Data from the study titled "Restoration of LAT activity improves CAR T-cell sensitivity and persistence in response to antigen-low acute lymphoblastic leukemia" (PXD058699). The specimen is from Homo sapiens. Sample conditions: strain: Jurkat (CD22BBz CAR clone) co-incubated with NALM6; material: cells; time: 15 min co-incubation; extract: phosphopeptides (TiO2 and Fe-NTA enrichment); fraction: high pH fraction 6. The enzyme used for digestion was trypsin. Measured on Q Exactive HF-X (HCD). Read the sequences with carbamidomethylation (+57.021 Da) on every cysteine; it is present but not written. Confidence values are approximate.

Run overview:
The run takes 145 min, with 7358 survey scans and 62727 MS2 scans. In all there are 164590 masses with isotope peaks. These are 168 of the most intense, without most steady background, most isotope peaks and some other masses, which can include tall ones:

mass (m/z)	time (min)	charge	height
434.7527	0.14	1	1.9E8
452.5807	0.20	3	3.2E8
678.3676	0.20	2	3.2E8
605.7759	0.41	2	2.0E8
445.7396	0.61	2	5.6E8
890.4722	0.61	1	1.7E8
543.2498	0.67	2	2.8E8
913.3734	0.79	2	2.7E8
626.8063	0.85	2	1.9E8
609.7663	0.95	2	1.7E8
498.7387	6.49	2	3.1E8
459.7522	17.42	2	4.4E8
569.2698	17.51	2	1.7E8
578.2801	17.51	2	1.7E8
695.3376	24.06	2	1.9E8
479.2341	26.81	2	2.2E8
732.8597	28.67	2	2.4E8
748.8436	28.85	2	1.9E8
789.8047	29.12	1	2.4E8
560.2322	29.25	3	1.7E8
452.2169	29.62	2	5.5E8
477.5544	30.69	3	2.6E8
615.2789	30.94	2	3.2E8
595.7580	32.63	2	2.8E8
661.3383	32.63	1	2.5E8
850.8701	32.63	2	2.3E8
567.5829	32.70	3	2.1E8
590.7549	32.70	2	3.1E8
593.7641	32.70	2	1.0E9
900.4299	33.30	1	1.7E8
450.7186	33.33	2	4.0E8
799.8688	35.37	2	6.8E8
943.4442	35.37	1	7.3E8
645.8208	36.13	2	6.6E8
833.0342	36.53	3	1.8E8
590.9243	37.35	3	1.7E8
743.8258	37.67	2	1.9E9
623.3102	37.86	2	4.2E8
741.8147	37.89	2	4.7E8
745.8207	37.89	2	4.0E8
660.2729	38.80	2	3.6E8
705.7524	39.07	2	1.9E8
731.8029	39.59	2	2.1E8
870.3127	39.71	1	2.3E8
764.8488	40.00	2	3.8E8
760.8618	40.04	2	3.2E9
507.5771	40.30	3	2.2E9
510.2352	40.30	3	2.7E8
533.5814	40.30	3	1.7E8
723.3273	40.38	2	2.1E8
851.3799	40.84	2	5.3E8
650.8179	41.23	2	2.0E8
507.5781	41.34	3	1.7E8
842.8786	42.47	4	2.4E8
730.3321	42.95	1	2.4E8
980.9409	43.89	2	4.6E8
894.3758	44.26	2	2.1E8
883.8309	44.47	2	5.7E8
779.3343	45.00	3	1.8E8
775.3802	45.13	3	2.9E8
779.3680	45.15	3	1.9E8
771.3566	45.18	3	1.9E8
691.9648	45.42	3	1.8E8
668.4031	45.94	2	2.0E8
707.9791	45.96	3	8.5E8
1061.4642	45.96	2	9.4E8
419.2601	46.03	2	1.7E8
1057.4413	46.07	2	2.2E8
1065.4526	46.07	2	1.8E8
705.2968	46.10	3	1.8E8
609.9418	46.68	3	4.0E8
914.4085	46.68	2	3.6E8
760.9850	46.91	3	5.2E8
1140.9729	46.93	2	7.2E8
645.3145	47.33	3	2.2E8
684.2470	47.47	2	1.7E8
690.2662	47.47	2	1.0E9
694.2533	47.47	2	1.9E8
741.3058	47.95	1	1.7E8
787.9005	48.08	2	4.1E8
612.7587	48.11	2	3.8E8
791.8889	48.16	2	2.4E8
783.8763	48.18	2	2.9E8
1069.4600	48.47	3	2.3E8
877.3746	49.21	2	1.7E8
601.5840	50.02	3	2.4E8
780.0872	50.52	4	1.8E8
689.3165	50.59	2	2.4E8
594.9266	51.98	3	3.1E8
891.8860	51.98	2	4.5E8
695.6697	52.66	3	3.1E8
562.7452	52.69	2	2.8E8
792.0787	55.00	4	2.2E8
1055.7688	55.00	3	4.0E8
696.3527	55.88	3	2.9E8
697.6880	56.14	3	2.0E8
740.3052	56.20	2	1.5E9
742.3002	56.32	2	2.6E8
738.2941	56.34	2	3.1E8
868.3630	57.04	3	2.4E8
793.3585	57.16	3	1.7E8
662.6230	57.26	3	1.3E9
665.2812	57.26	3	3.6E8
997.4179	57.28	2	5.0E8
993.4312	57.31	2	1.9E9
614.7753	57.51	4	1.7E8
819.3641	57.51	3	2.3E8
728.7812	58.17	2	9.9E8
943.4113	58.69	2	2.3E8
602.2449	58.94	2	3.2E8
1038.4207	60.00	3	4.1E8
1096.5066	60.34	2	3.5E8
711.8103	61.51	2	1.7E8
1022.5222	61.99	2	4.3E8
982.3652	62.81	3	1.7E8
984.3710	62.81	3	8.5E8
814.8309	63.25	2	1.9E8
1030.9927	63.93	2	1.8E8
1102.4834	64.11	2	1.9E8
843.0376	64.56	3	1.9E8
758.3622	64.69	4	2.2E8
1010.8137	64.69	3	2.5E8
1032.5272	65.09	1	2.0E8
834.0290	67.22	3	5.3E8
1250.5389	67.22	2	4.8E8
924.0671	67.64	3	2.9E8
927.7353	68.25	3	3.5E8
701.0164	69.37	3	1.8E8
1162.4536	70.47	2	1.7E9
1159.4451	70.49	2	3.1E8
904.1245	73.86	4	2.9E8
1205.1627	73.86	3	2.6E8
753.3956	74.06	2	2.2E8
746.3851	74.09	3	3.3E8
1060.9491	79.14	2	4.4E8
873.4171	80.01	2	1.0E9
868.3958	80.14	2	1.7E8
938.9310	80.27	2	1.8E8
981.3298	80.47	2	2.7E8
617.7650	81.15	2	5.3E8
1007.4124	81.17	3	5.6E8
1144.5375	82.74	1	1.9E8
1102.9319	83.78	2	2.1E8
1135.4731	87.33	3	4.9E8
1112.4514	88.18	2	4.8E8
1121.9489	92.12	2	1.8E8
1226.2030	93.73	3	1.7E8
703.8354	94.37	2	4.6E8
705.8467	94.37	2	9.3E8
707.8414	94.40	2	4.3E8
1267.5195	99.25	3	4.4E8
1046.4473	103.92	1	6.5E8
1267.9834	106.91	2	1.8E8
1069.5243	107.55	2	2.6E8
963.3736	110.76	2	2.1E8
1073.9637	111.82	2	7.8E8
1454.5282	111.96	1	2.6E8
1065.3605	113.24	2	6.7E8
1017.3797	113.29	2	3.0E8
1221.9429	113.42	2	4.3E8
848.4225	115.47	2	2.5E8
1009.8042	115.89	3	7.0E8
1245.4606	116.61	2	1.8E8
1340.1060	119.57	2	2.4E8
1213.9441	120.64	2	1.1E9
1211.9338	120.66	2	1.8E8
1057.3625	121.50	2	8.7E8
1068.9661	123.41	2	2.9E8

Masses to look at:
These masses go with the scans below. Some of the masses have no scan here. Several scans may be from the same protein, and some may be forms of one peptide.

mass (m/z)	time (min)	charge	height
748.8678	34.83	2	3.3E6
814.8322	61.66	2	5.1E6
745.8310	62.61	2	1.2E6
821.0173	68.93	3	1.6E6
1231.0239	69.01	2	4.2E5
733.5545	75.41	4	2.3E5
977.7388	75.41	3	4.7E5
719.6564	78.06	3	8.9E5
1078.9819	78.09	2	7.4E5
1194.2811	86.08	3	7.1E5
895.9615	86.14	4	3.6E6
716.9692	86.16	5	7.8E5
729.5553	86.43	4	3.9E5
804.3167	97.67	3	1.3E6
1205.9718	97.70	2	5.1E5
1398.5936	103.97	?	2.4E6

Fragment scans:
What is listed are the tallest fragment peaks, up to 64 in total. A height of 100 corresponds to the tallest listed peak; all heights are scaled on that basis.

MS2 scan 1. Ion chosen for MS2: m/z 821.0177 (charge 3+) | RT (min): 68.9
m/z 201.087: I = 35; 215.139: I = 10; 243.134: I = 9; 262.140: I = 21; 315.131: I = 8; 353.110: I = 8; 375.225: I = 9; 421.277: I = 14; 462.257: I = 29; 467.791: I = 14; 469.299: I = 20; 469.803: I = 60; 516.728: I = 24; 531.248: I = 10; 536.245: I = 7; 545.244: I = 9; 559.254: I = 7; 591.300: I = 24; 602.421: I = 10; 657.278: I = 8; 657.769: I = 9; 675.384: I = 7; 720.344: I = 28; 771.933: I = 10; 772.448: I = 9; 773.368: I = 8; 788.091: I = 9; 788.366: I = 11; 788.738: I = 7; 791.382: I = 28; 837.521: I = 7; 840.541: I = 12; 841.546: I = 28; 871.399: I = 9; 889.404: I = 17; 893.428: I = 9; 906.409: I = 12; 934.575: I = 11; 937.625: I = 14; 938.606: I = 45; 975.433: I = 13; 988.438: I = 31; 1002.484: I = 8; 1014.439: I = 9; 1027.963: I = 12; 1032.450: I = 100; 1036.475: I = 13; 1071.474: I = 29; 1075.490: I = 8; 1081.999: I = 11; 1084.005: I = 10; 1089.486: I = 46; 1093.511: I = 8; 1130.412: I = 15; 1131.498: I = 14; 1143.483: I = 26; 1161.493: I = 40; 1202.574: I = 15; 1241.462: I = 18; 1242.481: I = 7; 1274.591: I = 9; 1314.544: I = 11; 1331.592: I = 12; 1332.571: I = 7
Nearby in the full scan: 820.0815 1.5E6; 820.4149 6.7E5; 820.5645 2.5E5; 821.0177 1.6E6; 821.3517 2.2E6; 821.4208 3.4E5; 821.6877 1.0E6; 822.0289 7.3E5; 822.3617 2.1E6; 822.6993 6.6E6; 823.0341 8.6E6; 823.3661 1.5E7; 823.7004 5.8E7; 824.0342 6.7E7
Peak assignments: 201.087 is b2+, 215.139 is int TL, 243.134 is int LE, 262.140 is y2+, 315.131 is b4+, 375.225 is y3+, 462.257 is y4+, 516.728 is y10-H3PO4++, 536.245 is b11-H2O++, 545.244 is b11++, 559.254 is b6+, 591.300 is y5+, 720.344 is y6+, 773.368 is y7-H2O+, 788.366 is p-H3PO4+++, 791.382 is y7+, 906.409 is y8+, 975.433 is y9-H3PO4+, 988.438 is b10+, 1032.450 is y10-H3PO4+, 1071.474 is b11-H2O+, 1081.999 is y21-H3PO4++, 1089.486 is b11+, 1161.493 is y11-H3PO4+, 1202.574 is b12+, 1241.462 is y11-H2O+, 1274.591 is y12-H3PO4+
Match: AEGGPFKDGETLEGS(ph)DAEESLDK 99%
Source protein: Chromodomain-helicase-DNA-binding protein 7 (CHD7, Q9P2D1)

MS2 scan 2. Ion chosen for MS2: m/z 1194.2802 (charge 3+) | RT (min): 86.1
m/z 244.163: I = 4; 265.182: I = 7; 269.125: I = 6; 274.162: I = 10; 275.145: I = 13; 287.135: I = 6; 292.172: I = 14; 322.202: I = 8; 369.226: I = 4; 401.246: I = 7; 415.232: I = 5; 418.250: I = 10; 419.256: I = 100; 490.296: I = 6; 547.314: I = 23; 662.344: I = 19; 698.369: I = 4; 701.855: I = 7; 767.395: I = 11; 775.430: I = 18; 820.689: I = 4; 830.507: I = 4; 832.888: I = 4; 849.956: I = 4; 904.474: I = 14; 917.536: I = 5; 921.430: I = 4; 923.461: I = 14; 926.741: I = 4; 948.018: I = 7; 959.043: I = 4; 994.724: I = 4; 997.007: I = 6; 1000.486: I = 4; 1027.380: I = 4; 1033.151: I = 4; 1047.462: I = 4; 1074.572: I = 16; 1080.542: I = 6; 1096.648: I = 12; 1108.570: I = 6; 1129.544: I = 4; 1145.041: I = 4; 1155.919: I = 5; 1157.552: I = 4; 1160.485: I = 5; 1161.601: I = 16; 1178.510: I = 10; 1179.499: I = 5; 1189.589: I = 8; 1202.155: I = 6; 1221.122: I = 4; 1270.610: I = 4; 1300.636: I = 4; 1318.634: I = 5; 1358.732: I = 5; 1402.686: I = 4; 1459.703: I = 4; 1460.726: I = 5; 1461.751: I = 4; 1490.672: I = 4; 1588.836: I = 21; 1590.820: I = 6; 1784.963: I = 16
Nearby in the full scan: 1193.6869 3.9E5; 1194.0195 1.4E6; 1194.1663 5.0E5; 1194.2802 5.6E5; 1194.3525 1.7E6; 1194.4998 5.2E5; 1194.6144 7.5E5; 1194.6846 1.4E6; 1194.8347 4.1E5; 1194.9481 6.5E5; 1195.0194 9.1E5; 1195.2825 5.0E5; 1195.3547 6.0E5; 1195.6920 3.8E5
Peak assignments: 269.125 is int GPN, 698.369 is b6+, 767.395 is b7-H3PO4+, 830.507 is y8+, 832.888 is b14++, 849.956 is b15-H3PO4++, 917.536 is y9+, 948.018 is b17-H3PO4++, 959.043 is y18++, 997.007 is b17++, 1080.542 is b10-H3PO4+, 1160.485 is b10-H2O+, 1161.601 is p-H3PO4+++, 1178.510 is b10+, 1202.155 is y22++, 1358.732 is y25++, 1461.751 is y27-H3PO4++, 1588.836 is y15+, 1784.963 is y17+
Match: VPVHQHS(ph)PSEPFLEK(+4)PVPDMTQVSGPNAQLVK(+4) 90%
Source protein: Chromodomain-helicase-DNA-binding protein 7 (CHD7, Q9P2D1)

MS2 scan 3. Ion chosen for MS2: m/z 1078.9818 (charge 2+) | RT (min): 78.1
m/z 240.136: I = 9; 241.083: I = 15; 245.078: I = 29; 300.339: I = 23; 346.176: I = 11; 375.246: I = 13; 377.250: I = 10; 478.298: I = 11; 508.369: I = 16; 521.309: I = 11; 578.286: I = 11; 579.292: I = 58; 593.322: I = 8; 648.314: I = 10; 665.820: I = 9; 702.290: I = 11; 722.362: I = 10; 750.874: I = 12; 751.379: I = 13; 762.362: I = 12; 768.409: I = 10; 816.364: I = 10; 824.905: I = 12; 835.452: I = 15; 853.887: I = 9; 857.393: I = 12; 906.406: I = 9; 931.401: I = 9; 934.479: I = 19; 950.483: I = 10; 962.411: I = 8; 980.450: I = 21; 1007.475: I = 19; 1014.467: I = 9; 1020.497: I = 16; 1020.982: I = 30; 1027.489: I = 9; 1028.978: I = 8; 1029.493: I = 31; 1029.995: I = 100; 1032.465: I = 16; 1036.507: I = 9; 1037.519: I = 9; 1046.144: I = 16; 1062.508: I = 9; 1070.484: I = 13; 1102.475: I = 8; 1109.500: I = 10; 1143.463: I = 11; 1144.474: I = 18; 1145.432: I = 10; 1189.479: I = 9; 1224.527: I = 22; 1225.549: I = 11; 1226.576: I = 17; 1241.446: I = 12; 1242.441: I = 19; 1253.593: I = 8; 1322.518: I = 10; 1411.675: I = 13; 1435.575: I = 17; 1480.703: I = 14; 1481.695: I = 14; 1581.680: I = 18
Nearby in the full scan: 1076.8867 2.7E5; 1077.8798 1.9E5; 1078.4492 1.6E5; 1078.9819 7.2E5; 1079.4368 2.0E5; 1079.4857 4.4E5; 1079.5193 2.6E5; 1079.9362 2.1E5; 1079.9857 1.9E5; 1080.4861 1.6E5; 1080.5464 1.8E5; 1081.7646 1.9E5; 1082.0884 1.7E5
Peak assignments: 245.078 is int DE, 346.176 is b3+, 377.250 is int PFK(+4), 478.298 is b4+, 579.292 is y5+, 593.322 is b5+, 648.314 is y6-H3PO4+, 722.362 is b6+, 762.362 is y7-H3PO4+, 835.452 is b7+, 857.393 is y15-H3PO4++, 906.406 is y15++, 950.483 is b8+, 980.450 is y9-H3PO4+, 1029.995 is p-H3PO4++, 1062.508 is b9-NH3+, 1070.484 is p-NH3++, 1109.500 is y10-H3PO4+, 1189.479 is y10-H2O+, 1224.527 is y11-H3PO4+, 1226.576 is b10+, 1322.518 is y11+, 1411.675 is b12+, 1435.575 is y12+, 1480.703 is b13-H3PO4+, 1481.695 is b13-H3PO4+ isotope, 1581.680 is y14-H3PO4+
Match: TPFK(+4)DEIDEFANS(ph)PSEDK(+4) 99%
Source protein: Chromodomain-helicase-DNA-binding protein 7 (CHD7, Q9P2D1)

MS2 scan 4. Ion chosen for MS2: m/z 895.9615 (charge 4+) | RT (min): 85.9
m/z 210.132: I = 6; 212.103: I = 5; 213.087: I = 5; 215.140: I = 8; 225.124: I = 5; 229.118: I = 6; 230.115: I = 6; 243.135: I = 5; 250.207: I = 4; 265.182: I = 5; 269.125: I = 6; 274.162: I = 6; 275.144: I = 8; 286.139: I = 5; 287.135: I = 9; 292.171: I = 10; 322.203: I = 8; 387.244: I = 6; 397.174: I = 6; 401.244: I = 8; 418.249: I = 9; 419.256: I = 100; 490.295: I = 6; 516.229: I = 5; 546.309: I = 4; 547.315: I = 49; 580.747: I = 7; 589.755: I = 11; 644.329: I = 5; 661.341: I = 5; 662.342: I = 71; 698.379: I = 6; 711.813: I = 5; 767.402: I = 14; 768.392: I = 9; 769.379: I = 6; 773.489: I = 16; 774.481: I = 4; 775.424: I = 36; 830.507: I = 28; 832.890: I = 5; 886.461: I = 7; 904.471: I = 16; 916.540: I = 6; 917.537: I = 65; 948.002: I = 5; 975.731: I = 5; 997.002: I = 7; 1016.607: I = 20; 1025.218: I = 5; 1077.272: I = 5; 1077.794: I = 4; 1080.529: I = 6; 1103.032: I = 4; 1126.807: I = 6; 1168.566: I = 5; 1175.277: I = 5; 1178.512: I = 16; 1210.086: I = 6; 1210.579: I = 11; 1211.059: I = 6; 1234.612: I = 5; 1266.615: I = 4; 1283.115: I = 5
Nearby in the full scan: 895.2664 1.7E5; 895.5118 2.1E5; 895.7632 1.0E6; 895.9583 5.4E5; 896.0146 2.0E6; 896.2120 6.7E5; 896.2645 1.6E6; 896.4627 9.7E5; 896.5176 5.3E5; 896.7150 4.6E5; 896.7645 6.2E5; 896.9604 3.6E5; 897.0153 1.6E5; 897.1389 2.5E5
The same neutral mass as scan 2, in a different charge state and at about the same time. Shared peaks include that scan's b6+, b10+, b14++, b17++, y8+ and y9+.
Peak assignments: 250.207 is y2+, 269.125 is int GPN, 387.244 is y7++, 516.229 is b9-H2O++, 580.747 is b10-H2O++, 589.755 is b10++, 698.379 is b6+, 711.813 is b12++, 767.402 is b7-H3PO4+, 773.489 is y7+, 830.507 is y8+, 832.890 is b14++, 917.537 is y9+, 948.002 is b17-H3PO4++, 997.002 is b17++, 1016.607 is y10+, 1080.529 is b10-H3PO4+, 1103.032 is b19++, 1168.566 is b20++, 1178.512 is b10+, 1210.086 is b21-H2O++, 1210.579 is b21-NH3++, 1283.115 is b22++
Match: VPVHQHS(ph)PSEPFLEK(+4)PVPDMTQVSGPNAQLVK(+4) 85%
Source protein: Chromodomain-helicase-DNA-binding protein 7 (CHD7, Q9P2D1)

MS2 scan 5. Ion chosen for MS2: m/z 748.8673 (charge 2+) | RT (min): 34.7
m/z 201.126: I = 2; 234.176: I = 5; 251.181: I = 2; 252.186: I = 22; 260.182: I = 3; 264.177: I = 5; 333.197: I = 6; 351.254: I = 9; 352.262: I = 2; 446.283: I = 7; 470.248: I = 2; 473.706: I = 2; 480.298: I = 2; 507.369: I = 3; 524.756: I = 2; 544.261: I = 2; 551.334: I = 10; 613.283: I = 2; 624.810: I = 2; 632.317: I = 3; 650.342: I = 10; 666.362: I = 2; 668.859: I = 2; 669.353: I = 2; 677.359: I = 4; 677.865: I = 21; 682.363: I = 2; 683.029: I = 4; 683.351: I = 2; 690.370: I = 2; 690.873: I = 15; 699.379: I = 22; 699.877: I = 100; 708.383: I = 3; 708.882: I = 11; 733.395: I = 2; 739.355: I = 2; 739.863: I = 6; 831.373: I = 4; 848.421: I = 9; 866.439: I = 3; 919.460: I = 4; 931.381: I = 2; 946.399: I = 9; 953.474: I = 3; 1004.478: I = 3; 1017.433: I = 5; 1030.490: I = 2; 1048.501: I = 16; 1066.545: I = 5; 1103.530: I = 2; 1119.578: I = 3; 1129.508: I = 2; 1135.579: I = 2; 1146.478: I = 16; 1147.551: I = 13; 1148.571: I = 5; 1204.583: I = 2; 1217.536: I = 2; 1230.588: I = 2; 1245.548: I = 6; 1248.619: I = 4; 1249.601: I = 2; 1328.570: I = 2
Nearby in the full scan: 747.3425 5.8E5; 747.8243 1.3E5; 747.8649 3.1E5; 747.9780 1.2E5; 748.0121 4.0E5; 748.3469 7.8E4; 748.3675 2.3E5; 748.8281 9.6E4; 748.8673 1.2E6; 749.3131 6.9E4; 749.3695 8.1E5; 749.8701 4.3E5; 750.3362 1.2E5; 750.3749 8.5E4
Peak assignments: 201.126 is int LS, 234.176 is y2-H2O+, 252.186 is y2+, 264.177 is b2+, 333.197 is b3-H3PO4+, 351.254 is y3+, 446.283 is b4-H3PO4+, 473.706 is b8++, 480.298 is y4+, 524.756 is b10-H3PO4++, 544.261 is b4+, 551.334 is y5+, 613.283 is b5-H2O+, 624.810 is b12-H3PO4++, 666.362 is y6+, 699.877 is p-H3PO4++, 733.395 is b7-H3PO4+, 739.863 is p-H2O++, 831.373 is b7+, 848.421 is b8-H3PO4+, 866.439 is y8+, 919.460 is b9-H3PO4+, 946.399 is b8+, 953.474 is y9+, 1017.433 is b9+, 1048.501 is b10-H3PO4+, 1135.579 is y11-H3PO4+, 1146.478 is b10+, 1245.548 is b11+, 1248.619 is b12-H3PO4+
Match: R(+6)TS(ph)LSAEDAEVTK(+4) 98%
Source protein: Chromodomain-helicase-DNA-binding protein 7 (CHD7, Q9P2D1)

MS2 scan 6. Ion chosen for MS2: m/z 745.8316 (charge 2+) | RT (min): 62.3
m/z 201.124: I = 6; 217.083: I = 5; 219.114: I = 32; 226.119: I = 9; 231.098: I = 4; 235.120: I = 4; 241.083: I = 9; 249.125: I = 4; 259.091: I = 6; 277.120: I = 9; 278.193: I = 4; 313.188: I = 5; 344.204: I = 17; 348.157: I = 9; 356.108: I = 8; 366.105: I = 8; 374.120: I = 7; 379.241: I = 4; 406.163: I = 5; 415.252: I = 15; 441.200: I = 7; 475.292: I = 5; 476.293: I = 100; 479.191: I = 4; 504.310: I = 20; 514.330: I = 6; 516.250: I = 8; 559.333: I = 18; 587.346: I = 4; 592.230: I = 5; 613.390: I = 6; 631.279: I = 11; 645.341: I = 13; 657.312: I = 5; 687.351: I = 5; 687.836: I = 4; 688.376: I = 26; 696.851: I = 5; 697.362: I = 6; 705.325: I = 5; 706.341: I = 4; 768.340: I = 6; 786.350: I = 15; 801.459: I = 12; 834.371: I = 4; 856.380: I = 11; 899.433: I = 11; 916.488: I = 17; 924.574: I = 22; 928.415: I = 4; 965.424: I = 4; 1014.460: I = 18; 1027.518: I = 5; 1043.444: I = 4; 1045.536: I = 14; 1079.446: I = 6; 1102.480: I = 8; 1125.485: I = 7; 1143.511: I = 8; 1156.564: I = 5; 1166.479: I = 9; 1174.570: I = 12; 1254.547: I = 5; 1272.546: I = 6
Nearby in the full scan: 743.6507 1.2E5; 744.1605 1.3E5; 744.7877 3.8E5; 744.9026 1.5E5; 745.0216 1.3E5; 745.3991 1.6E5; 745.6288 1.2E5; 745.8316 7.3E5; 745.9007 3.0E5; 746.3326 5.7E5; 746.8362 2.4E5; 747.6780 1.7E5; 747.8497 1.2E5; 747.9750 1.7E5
Peak assignments: 219.114 is b2+, 231.098 is int EE-CO, 241.083 is int EE-H2O, 249.125 is int FE-CO, 259.091 is int EE, 277.120 is int FE, 348.157 is b3+, 356.108 is int EED-H2O, 374.120 is int EED, 379.241 is y3+, 406.163 is int FEE, 476.293 is y4+, 559.333 is y5-H3PO4+, 592.230 is b5+, 657.312 is y5+, 688.376 is y6-H3PO4+, 696.851 is p-H3PO4++, 768.340 is y6-H2O+, 786.350 is y6+, 801.459 is y7-H3PO4+, 899.433 is y7+, 916.488 is y8-H3PO4+, 1014.460 is y8+, 1045.536 is y9-H3PO4+, 1125.485 is y9-H2O+, 1143.511 is y9+, 1174.570 is y10-H3PO4+, 1254.547 is y10-H2O+, 1272.546 is y10+
Match: AFEEDIET(ph)PPTR(+6) 99%
Source protein: Chromodomain-helicase-DNA-binding protein 7 (CHD7, Q9P2D1)

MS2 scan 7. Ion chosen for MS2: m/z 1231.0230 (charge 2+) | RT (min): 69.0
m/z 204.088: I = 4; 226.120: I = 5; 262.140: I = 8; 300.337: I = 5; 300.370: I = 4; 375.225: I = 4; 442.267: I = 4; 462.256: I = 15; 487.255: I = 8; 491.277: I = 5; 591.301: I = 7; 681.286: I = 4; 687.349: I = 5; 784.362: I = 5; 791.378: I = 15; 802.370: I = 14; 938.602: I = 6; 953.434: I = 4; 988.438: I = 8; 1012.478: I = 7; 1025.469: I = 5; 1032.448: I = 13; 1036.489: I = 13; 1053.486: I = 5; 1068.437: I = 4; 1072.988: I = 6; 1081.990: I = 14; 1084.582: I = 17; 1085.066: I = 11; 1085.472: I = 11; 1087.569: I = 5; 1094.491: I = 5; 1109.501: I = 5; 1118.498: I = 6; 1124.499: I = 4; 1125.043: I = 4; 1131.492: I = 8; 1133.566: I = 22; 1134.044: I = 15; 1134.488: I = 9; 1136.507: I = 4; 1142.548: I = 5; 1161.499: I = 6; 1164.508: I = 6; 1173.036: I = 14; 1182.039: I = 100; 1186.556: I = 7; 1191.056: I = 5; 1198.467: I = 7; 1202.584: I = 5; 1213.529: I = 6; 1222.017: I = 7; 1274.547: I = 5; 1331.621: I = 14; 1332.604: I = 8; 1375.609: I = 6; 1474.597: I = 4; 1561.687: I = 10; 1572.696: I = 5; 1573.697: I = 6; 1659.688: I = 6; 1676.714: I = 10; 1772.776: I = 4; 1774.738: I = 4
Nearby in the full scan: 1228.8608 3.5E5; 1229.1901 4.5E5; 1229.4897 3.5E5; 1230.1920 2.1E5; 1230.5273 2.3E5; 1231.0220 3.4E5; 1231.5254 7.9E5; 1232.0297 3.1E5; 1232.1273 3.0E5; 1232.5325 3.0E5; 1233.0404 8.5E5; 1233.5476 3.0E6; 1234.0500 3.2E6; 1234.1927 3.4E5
Same neutral mass as scan 1, in a different charge state and at about the same time. Recurring here: that scan's b10+, b12+, y2+, y3+, y4+, y5+ and y7+.
Peak assignments: 262.140 is y2+, 375.225 is y3+, 462.256 is y4+, 591.301 is y5+, 687.349 is b7+, 784.362 is b8-H2O+, 791.378 is y7+, 802.370 is b8+, 988.438 is b10+, 1032.448 is y10-H3PO4+, 1053.486 is y20-H3PO4++, 1081.990 is y21-H3PO4++, 1161.499 is y11-H3PO4+, 1182.039 is p-H3PO4++, 1202.584 is b12+, 1222.017 is p-H2O++, 1331.621 is b13+, 1375.609 is y13-H3PO4+, 1561.687 is y15-H3PO4+, 1572.696 is b16-H3PO4+, 1573.697 is b16-H3PO4+ isotope, 1659.688 is y15+, 1676.714 is y16-H3PO4+, 1772.776 is b18-H3PO4+
Match: AEGGPFKDGETLEGS(ph)DAEESLDK 99%
Source protein: Chromodomain-helicase-DNA-binding protein 7 (CHD7, Q9P2D1)

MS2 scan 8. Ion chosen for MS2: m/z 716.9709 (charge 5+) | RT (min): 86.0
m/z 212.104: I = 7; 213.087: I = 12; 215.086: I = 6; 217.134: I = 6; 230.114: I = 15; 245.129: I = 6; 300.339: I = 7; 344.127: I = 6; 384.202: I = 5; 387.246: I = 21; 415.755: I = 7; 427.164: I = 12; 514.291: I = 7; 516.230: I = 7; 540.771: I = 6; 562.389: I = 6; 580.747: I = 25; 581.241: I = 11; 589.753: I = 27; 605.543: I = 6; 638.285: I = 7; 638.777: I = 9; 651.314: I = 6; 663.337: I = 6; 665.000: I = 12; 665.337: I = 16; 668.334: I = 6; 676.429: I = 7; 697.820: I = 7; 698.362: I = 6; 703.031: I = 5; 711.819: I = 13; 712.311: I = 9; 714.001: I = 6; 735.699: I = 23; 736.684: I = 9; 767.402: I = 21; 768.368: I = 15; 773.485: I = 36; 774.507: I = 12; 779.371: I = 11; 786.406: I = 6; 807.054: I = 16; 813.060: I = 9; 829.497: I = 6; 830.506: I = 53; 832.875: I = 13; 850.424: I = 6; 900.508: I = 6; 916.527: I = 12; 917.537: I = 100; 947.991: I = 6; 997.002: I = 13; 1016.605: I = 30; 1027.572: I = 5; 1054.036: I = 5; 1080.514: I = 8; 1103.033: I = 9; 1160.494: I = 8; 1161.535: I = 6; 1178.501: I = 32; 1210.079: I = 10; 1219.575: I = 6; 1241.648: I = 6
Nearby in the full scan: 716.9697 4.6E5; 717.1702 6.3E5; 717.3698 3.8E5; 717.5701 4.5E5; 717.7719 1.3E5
The same neutral mass as scan 2, at another charge and at about the same time. Shared peaks include that scan's b6+, b10+, b14++, b17++, y8+ and y9+.
Peak assignments: 212.104 is int PN, 213.087 is int PD, 217.134 is b4++, 230.114 is int TQ, 245.129 is int PF, 344.127 is int PDM, 384.202 is b7-H3PO4++, 387.246 is y7++, 415.755 is y8++, 516.230 is b9-H2O++, 540.771 is b10-H3PO4++, 562.389 is y5+, 580.747 is b10-H2O++, 581.241 is b10-NH3++, 589.753 is b10++, 638.285 is b11++, 665.000 is b17+++, 665.337 is b17+++ isotope, 676.429 is y6+, 698.362 is b6+, 711.819 is b12++, 735.699 is b19+++, 767.402 is b7-H3PO4+, 768.368 is b13++, 773.485 is y7+, 779.371 is b20+++, 786.406 is y15-NH3++, 813.060 is b21+++, 830.506 is y8+, 832.875 is b14++, 900.508 is y9-NH3+, 917.537 is y9+, 997.002 is b17++, 1016.605 is y10+, 1054.036 is b19-H3PO4++, 1080.514 is b10-H3PO4+, 1103.033 is b19++, 1160.494 is b10-H2O+, 1178.501 is b10+, 1210.079 is b21-H2O++
Match: VPVHQHS(ph)PSEPFLEK(+4)PVPDMTQVSGPNAQLVK(+4) 98%
Source protein: Chromodomain-helicase-DNA-binding protein 7 (CHD7, Q9P2D1)

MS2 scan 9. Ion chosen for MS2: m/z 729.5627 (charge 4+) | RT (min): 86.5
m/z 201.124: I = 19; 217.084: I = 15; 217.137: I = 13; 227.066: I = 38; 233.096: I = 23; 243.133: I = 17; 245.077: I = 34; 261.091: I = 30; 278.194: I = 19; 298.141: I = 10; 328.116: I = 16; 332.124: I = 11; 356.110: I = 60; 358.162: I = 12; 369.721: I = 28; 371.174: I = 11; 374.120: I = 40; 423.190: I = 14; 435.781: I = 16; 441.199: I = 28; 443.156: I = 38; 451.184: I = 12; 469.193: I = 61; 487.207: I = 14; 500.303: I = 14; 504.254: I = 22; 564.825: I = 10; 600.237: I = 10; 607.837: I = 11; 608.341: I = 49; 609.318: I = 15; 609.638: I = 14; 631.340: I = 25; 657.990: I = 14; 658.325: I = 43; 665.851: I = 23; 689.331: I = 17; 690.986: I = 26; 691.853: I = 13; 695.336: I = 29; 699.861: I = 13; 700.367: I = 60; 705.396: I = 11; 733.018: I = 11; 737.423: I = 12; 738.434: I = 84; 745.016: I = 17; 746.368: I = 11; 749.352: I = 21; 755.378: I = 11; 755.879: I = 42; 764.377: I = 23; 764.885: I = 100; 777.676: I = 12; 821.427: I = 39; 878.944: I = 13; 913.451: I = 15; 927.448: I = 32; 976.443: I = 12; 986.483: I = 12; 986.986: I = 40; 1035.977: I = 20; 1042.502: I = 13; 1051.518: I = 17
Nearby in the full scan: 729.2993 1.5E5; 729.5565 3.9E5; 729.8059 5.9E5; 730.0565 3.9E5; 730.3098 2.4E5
Peak assignments: 217.084 is a2+, 227.066 is b2-H2O+, 233.096 is int ME-CO, 243.133 is int EL, 245.077 is b2+, 261.091 is int ME, 278.194 is y2+, 356.110 is b3-H2O+, 358.162 is int DEL, 369.721 is y6++, 374.120 is b3+, 435.781 is y7++, 469.193 is b4-H2O+, 487.207 is b4+, 500.303 is y8++, 564.825 is y9++, 600.237 is b5-H2O+, 608.341 is y10++, 665.851 is y11++, 700.367 is y12-H3PO4++, 738.434 is y6+, 749.352 is y12++, 764.885 is y13-H3PO4++, 821.427 is y14-H3PO4++, 878.944 is y15-H3PO4++, 1035.977 is y17-H3PO4++
Match: EDELMEFS(ph)DLES(ph)DSEEK(+4)PCAK(+4)PR(+6) 90%
Source protein: Chromodomain-helicase-DNA-binding protein 7 (CHD7, Q9P2D1)

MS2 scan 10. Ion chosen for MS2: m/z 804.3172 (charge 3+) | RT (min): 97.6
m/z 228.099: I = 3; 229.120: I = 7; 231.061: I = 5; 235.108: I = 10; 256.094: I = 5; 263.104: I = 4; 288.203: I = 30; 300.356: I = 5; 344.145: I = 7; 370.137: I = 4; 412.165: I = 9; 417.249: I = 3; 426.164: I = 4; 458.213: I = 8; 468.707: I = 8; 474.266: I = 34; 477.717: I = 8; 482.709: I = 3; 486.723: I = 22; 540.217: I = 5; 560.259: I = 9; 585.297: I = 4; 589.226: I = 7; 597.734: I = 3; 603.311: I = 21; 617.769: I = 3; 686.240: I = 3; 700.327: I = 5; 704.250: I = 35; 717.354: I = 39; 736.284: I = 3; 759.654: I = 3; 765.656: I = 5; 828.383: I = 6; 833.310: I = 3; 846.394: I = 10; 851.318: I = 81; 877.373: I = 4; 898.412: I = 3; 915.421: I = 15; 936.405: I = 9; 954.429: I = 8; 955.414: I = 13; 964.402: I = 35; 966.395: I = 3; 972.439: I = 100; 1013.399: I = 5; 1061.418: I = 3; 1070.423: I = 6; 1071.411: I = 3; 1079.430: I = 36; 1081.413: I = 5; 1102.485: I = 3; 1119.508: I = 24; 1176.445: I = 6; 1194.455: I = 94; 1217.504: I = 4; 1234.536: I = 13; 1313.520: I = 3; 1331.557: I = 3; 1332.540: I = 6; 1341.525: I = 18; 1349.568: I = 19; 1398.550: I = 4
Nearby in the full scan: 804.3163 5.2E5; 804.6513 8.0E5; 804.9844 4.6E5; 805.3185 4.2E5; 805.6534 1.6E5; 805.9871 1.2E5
Peak assignments: 229.120 is y4-NH3++, 231.061 is int DD, 235.108 is int DF-CO, 263.104 is int DF, 288.203 is y2+, 344.145 is int LDD, 417.249 is y3+, 426.164 is b7++, 458.213 is y8-H3PO4++, 474.266 is y4+, 482.709 is b8++, 486.723 is y9-H3PO4++, 540.217 is b9++, 560.259 is y10-H3PO4++, 585.297 is y5-H2O+, 589.226 is b5+, 597.734 is b10++, 603.311 is y5+, 617.769 is y11-H3PO4++, 686.240 is b6-H2O+, 700.327 is y6-NH3+, 704.250 is b6+, 717.354 is y6+, 828.383 is y7-H2O+, 833.310 is b7-H2O+, 846.394 is y7+, 851.318 is b7+, 915.421 is y8-H3PO4+, 936.405 is a8+, 964.402 is b8+, 972.439 is y9-H3PO4+, 1013.399 is y8+, 1061.418 is b9-H2O+, 1070.423 is y9+, 1079.430 is b9+, 1119.508 is y10-H3PO4+, 1176.445 is b10-H2O+, 1194.455 is b10+, 1217.504 is y10+, 1234.536 is y11-H3PO4+, 1341.525 is b11+, 1349.568 is y12-H3PO4+, 1398.550 is b12+
Match: DSDRDDFLDDFGS(ph)ENEGELR 99%
Source protein: PDZ domain-containing protein 4 (PDZD4, Q76G19)

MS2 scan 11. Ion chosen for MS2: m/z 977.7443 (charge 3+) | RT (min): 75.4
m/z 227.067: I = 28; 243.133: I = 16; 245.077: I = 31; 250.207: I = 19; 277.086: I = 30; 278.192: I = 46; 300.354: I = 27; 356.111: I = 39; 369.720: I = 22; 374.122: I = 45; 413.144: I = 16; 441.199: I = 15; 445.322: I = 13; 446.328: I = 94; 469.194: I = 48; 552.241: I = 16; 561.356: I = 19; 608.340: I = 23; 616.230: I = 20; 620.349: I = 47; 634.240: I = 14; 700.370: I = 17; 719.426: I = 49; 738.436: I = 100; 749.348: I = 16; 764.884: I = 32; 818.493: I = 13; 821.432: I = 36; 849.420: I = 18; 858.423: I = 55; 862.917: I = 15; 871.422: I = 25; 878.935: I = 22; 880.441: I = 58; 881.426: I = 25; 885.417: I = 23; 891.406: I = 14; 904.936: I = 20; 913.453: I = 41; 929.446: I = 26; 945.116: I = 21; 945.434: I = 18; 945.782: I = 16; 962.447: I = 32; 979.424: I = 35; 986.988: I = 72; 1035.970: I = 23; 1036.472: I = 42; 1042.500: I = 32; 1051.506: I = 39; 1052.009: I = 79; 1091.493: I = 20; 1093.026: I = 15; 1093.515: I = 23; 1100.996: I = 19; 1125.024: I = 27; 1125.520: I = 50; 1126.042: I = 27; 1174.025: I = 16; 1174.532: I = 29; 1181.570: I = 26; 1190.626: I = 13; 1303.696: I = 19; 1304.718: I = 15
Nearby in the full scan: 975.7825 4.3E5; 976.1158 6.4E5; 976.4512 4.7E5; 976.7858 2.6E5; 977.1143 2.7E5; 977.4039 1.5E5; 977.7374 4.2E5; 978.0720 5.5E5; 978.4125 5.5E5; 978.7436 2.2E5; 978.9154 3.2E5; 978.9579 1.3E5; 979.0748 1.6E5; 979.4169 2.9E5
Against scan 9, this peptide measures about 15.99 Da heavier. The peaks in common include scan 9's b2+, b3+, y2+, y6+, y6++, y10++ and y12++.
Peak assignments: 227.067 is b2-H2O+, 245.077 is b2+, 278.192 is y2+, 356.111 is b3-H2O+, 369.720 is y6++, 374.122 is b3+, 469.194 is b4-H2O+, 608.340 is y10++, 616.230 is b5-H2O+, 634.240 is b5+, 700.370 is y12-H3PO4++, 738.436 is y6+, 749.348 is y12++, 764.884 is y13-H3PO4++, 821.432 is y14-H3PO4++, 878.935 is y15-H3PO4++, 962.447 is y16-H3PO4++, 1035.970 is y17-H3PO4++, 1036.472 is y17-H3PO4++ isotope, 1174.025 is y19-H3PO4++, 1174.532 is y19-H3PO4++ isotope
Match: EDELM(ox)EFS(ph)DLES(ph)DSEEK(+4)PCAK(+4)PR(+6) 90%
Source protein: Chromodomain-helicase-DNA-binding protein 7 (CHD7, Q9P2D1)

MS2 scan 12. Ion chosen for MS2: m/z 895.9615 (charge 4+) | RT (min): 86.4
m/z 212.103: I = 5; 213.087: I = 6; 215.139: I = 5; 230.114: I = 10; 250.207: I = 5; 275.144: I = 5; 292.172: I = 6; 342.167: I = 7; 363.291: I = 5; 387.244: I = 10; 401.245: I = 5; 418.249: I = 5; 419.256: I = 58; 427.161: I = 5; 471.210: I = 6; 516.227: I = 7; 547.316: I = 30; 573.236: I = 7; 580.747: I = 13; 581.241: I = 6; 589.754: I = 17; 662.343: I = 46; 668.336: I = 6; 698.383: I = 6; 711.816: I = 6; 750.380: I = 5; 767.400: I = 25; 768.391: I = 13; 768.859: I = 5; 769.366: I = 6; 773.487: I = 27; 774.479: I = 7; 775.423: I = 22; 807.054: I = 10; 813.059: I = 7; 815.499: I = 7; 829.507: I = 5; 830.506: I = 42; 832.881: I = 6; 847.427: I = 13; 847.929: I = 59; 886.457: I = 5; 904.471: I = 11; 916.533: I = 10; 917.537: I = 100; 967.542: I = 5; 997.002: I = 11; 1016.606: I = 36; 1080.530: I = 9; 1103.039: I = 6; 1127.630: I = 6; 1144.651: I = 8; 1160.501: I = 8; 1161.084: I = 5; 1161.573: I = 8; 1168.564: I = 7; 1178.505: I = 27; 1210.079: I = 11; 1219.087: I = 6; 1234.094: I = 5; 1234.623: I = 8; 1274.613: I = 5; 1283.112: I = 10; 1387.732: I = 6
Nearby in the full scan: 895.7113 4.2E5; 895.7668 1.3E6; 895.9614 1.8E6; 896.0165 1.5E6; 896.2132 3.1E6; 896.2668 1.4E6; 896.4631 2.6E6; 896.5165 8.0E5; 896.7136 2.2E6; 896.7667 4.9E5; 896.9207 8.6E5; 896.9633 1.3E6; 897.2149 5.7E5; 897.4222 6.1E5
Same precursor as scan 4 and at about the same time. The peaks in common include scan 4's b20++, b22++, y2+, y7+, y7++, y8+, y9+ and y10+.
Peak assignments: 212.103 is int PN, 213.087 is int PD, 230.114 is int TQ, 250.207 is y2+, 363.291 is y3+, 387.244 is y7++, 516.227 is b9-H2O++, 573.236 is int PDMTQ, 580.747 is b10-H2O++, 581.241 is b10-NH3++, 589.754 is b10++, 698.383 is b6+, 711.816 is b12++, 767.400 is b7-H3PO4+, 773.487 is y7+, 813.059 is b21+++, 830.506 is y8+, 832.881 is b14++, 917.537 is y9+, 997.002 is b17++, 1016.606 is y10+, 1080.530 is b10-H3PO4+, 1103.039 is b19++, 1127.630 is y11-NH3+, 1160.501 is b10-H2O+, 1168.564 is b20++, 1178.505 is b10+, 1210.079 is b21-H2O++, 1219.087 is b21++, 1274.613 is b22-NH3++, 1283.112 is b22++
Match: VPVHQHS(ph)PSEPFLEK(+4)PVPDMTQVSGPNAQLVK(+4) 85%
Source protein: Chromodomain-helicase-DNA-binding protein 7 (CHD7, Q9P2D1)

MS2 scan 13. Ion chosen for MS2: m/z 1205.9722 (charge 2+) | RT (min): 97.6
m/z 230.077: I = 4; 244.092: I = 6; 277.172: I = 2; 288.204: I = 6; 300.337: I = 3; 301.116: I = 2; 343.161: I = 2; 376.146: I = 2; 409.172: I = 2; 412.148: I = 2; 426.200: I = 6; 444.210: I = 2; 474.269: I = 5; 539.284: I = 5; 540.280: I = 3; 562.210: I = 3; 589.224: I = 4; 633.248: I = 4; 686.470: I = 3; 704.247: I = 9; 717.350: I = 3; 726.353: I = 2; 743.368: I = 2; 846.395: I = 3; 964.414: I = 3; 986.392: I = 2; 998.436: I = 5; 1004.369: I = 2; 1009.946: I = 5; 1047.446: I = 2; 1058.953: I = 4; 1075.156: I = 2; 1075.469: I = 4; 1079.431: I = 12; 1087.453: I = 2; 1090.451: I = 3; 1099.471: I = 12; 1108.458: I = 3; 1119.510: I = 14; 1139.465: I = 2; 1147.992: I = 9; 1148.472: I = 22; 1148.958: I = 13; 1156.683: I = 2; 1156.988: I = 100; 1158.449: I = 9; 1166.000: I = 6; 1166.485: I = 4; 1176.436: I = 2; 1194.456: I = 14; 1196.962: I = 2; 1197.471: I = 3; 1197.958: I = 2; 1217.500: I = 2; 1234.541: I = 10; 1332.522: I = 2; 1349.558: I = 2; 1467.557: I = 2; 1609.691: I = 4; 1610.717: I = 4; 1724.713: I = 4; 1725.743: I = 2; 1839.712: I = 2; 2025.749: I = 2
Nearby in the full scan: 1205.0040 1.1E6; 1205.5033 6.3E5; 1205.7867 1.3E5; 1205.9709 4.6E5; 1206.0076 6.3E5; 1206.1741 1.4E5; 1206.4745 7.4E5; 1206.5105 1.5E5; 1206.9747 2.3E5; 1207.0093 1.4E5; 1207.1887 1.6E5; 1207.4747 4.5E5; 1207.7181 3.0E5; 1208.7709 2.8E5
Same neutral mass as scan 10, in a different charge state and at about the same time. The peaks in common include scan 10's b8+, b9+, b10+, y2+, y4+, y6+, y7+ and y10+.
Peak assignments: 244.092 is int EN, 288.204 is y2+, 301.116 is int NEG, 474.269 is y4+, 589.224 is b5+, 704.247 is b6+, 717.350 is y6+, 846.395 is y7+, 964.414 is b8+, 998.436 is y17-H3PO4++, 1047.446 is y17++, 1079.431 is b9+, 1099.471 is y19-H3PO4++, 1119.510 is y10-H3PO4+, 1139.465 is y19-H2O++, 1148.472 is y19++, 1156.988 is p-H3PO4++, 1176.436 is b10-H2O+, 1194.456 is b10+, 1196.962 is p-H2O++, 1197.471 is p-NH3++, 1217.500 is y10+, 1234.541 is y11-H3PO4+, 1332.522 is y11+, 1349.558 is y12-H3PO4+, 1467.557 is b13-H3PO4+, 1609.691 is y14-H3PO4+, 1724.713 is y15-H3PO4+, 1839.712 is b16-H3PO4+, 2025.749 is b18-H3PO4+
Match: DSDRDDFLDDFGS(ph)ENEGELR 99%
Source protein: PDZ domain-containing protein 4 (PDZD4, Q76G19)
Probably co-isolated: DNLTLWTSDTQGDEAEAGEGGEN, 2+, precursor 1205.00. Ions: 230.077 is b2+, 343.161 is b3+, 376.146 is y4+, 444.210 is b4+, 562.210 is y6+, 633.248 is y7+

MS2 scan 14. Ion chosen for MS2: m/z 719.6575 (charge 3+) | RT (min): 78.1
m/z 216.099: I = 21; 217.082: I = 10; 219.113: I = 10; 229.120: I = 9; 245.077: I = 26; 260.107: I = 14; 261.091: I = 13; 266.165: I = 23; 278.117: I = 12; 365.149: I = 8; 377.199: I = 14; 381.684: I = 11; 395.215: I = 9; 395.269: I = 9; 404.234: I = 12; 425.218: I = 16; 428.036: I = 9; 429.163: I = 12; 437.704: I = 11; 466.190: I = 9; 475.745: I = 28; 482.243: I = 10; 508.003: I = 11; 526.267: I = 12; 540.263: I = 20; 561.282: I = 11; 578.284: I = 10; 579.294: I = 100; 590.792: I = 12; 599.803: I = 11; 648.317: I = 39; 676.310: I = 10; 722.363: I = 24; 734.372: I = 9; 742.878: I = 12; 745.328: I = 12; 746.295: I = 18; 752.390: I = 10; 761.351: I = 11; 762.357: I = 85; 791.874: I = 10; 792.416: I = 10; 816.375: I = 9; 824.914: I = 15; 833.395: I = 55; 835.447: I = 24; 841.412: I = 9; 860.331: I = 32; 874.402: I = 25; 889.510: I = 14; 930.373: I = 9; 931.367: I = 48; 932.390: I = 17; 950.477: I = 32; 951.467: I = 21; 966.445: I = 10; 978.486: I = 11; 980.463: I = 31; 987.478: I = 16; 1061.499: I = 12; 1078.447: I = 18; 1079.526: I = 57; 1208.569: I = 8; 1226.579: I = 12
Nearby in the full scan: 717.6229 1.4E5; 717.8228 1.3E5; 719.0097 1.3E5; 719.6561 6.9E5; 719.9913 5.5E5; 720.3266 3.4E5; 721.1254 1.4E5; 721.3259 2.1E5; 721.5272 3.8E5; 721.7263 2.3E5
The same neutral mass as scan 3, at another charge and at about the same time. Recurring here: that scan's b6+, b7+, b8+, b10+ and y5+.
Peak assignments: 217.082 is int SE, 219.113 is int FA, 229.120 is int ID, 245.077 is int DE, 266.165 is y2+, 377.199 is y3-H2O+, 381.684 is y7-H3PO4++, 395.215 is y3+, 429.163 is int PSED, 466.190 is y8++, 475.745 is b8++, 482.243 is y4+, 540.263 is b9++, 561.282 is y5-H2O+, 579.294 is y5+, 648.317 is y6-H3PO4+, 722.363 is b6+, 746.295 is y6+, 762.357 is y7-H3PO4+, 833.395 is y8-H3PO4+, 835.447 is b7+, 860.331 is y7+, 931.367 is y8+, 950.477 is b8+, 980.463 is y9-H3PO4+, 1061.499 is b9-H2O+, 1078.447 is y9+, 1079.526 is b9+, 1208.569 is b10-H2O+, 1226.579 is b10+
Match: TPFK(+4)DEIDEFANS(ph)PSEDK(+4) 99%
Source protein: Chromodomain-helicase-DNA-binding protein 7 (CHD7, Q9P2D1)

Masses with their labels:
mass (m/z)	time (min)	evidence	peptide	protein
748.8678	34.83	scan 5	R(+6)TS(ph)LSAEDAEVTK(+4)	CHD7
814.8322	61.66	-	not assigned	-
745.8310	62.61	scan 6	AFEEDIET(ph)PPTR(+6)	CHD7
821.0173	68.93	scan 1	AEGGPFKDGETLEGS(ph)DAEESLDK	CHD7
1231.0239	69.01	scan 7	AEGGPFKDGETLEGS(ph)DAEESLDK	CHD7
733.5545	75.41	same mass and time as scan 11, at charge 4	EDELM(ox)EFS(ph)DLES(ph)DSEEK(+4)PCAK(+4)PR(+6)	CHD7
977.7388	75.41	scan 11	EDELM(ox)EFS(ph)DLES(ph)DSEEK(+4)PCAK(+4)PR(+6)	CHD7
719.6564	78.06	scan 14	TPFK(+4)DEIDEFANS(ph)PSEDK(+4)	CHD7
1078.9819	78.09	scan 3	TPFK(+4)DEIDEFANS(ph)PSEDK(+4)	CHD7
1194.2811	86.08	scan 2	VPVHQHS(ph)PSEPFLEK(+4)PVPDMTQVSGPNAQLVK(+4)	CHD7
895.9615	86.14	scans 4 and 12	VPVHQHS(ph)PSEPFLEK(+4)PVPDMTQVSGPNAQLVK(+4)	CHD7
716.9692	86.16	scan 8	VPVHQHS(ph)PSEPFLEK(+4)PVPDMTQVSGPNAQLVK(+4)	CHD7
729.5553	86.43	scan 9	EDELMEFS(ph)DLES(ph)DSEEK(+4)PCAK(+4)PR(+6)	CHD7
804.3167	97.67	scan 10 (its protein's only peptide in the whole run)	DSDRDDFLDDFGS(ph)ENEGELR	PDZD4 (rests on one peptide)
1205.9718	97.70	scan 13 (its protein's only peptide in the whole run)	DSDRDDFLDDFGS(ph)ENEGELR	PDZD4 (rests on one peptide)
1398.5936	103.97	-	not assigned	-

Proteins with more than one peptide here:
- Scans 1, 2, 3, 4, 5, 6, 7, 8, 9, 11, 12 and 14: 6 peptides of Chromodomain-helicase-DNA-binding protein 7 (CHD7, Q9P2D1). These scans cover residues 551-582, 1570-1592, 1862-1879, 2531-2555 and 2942-2964 of its 2997 residues.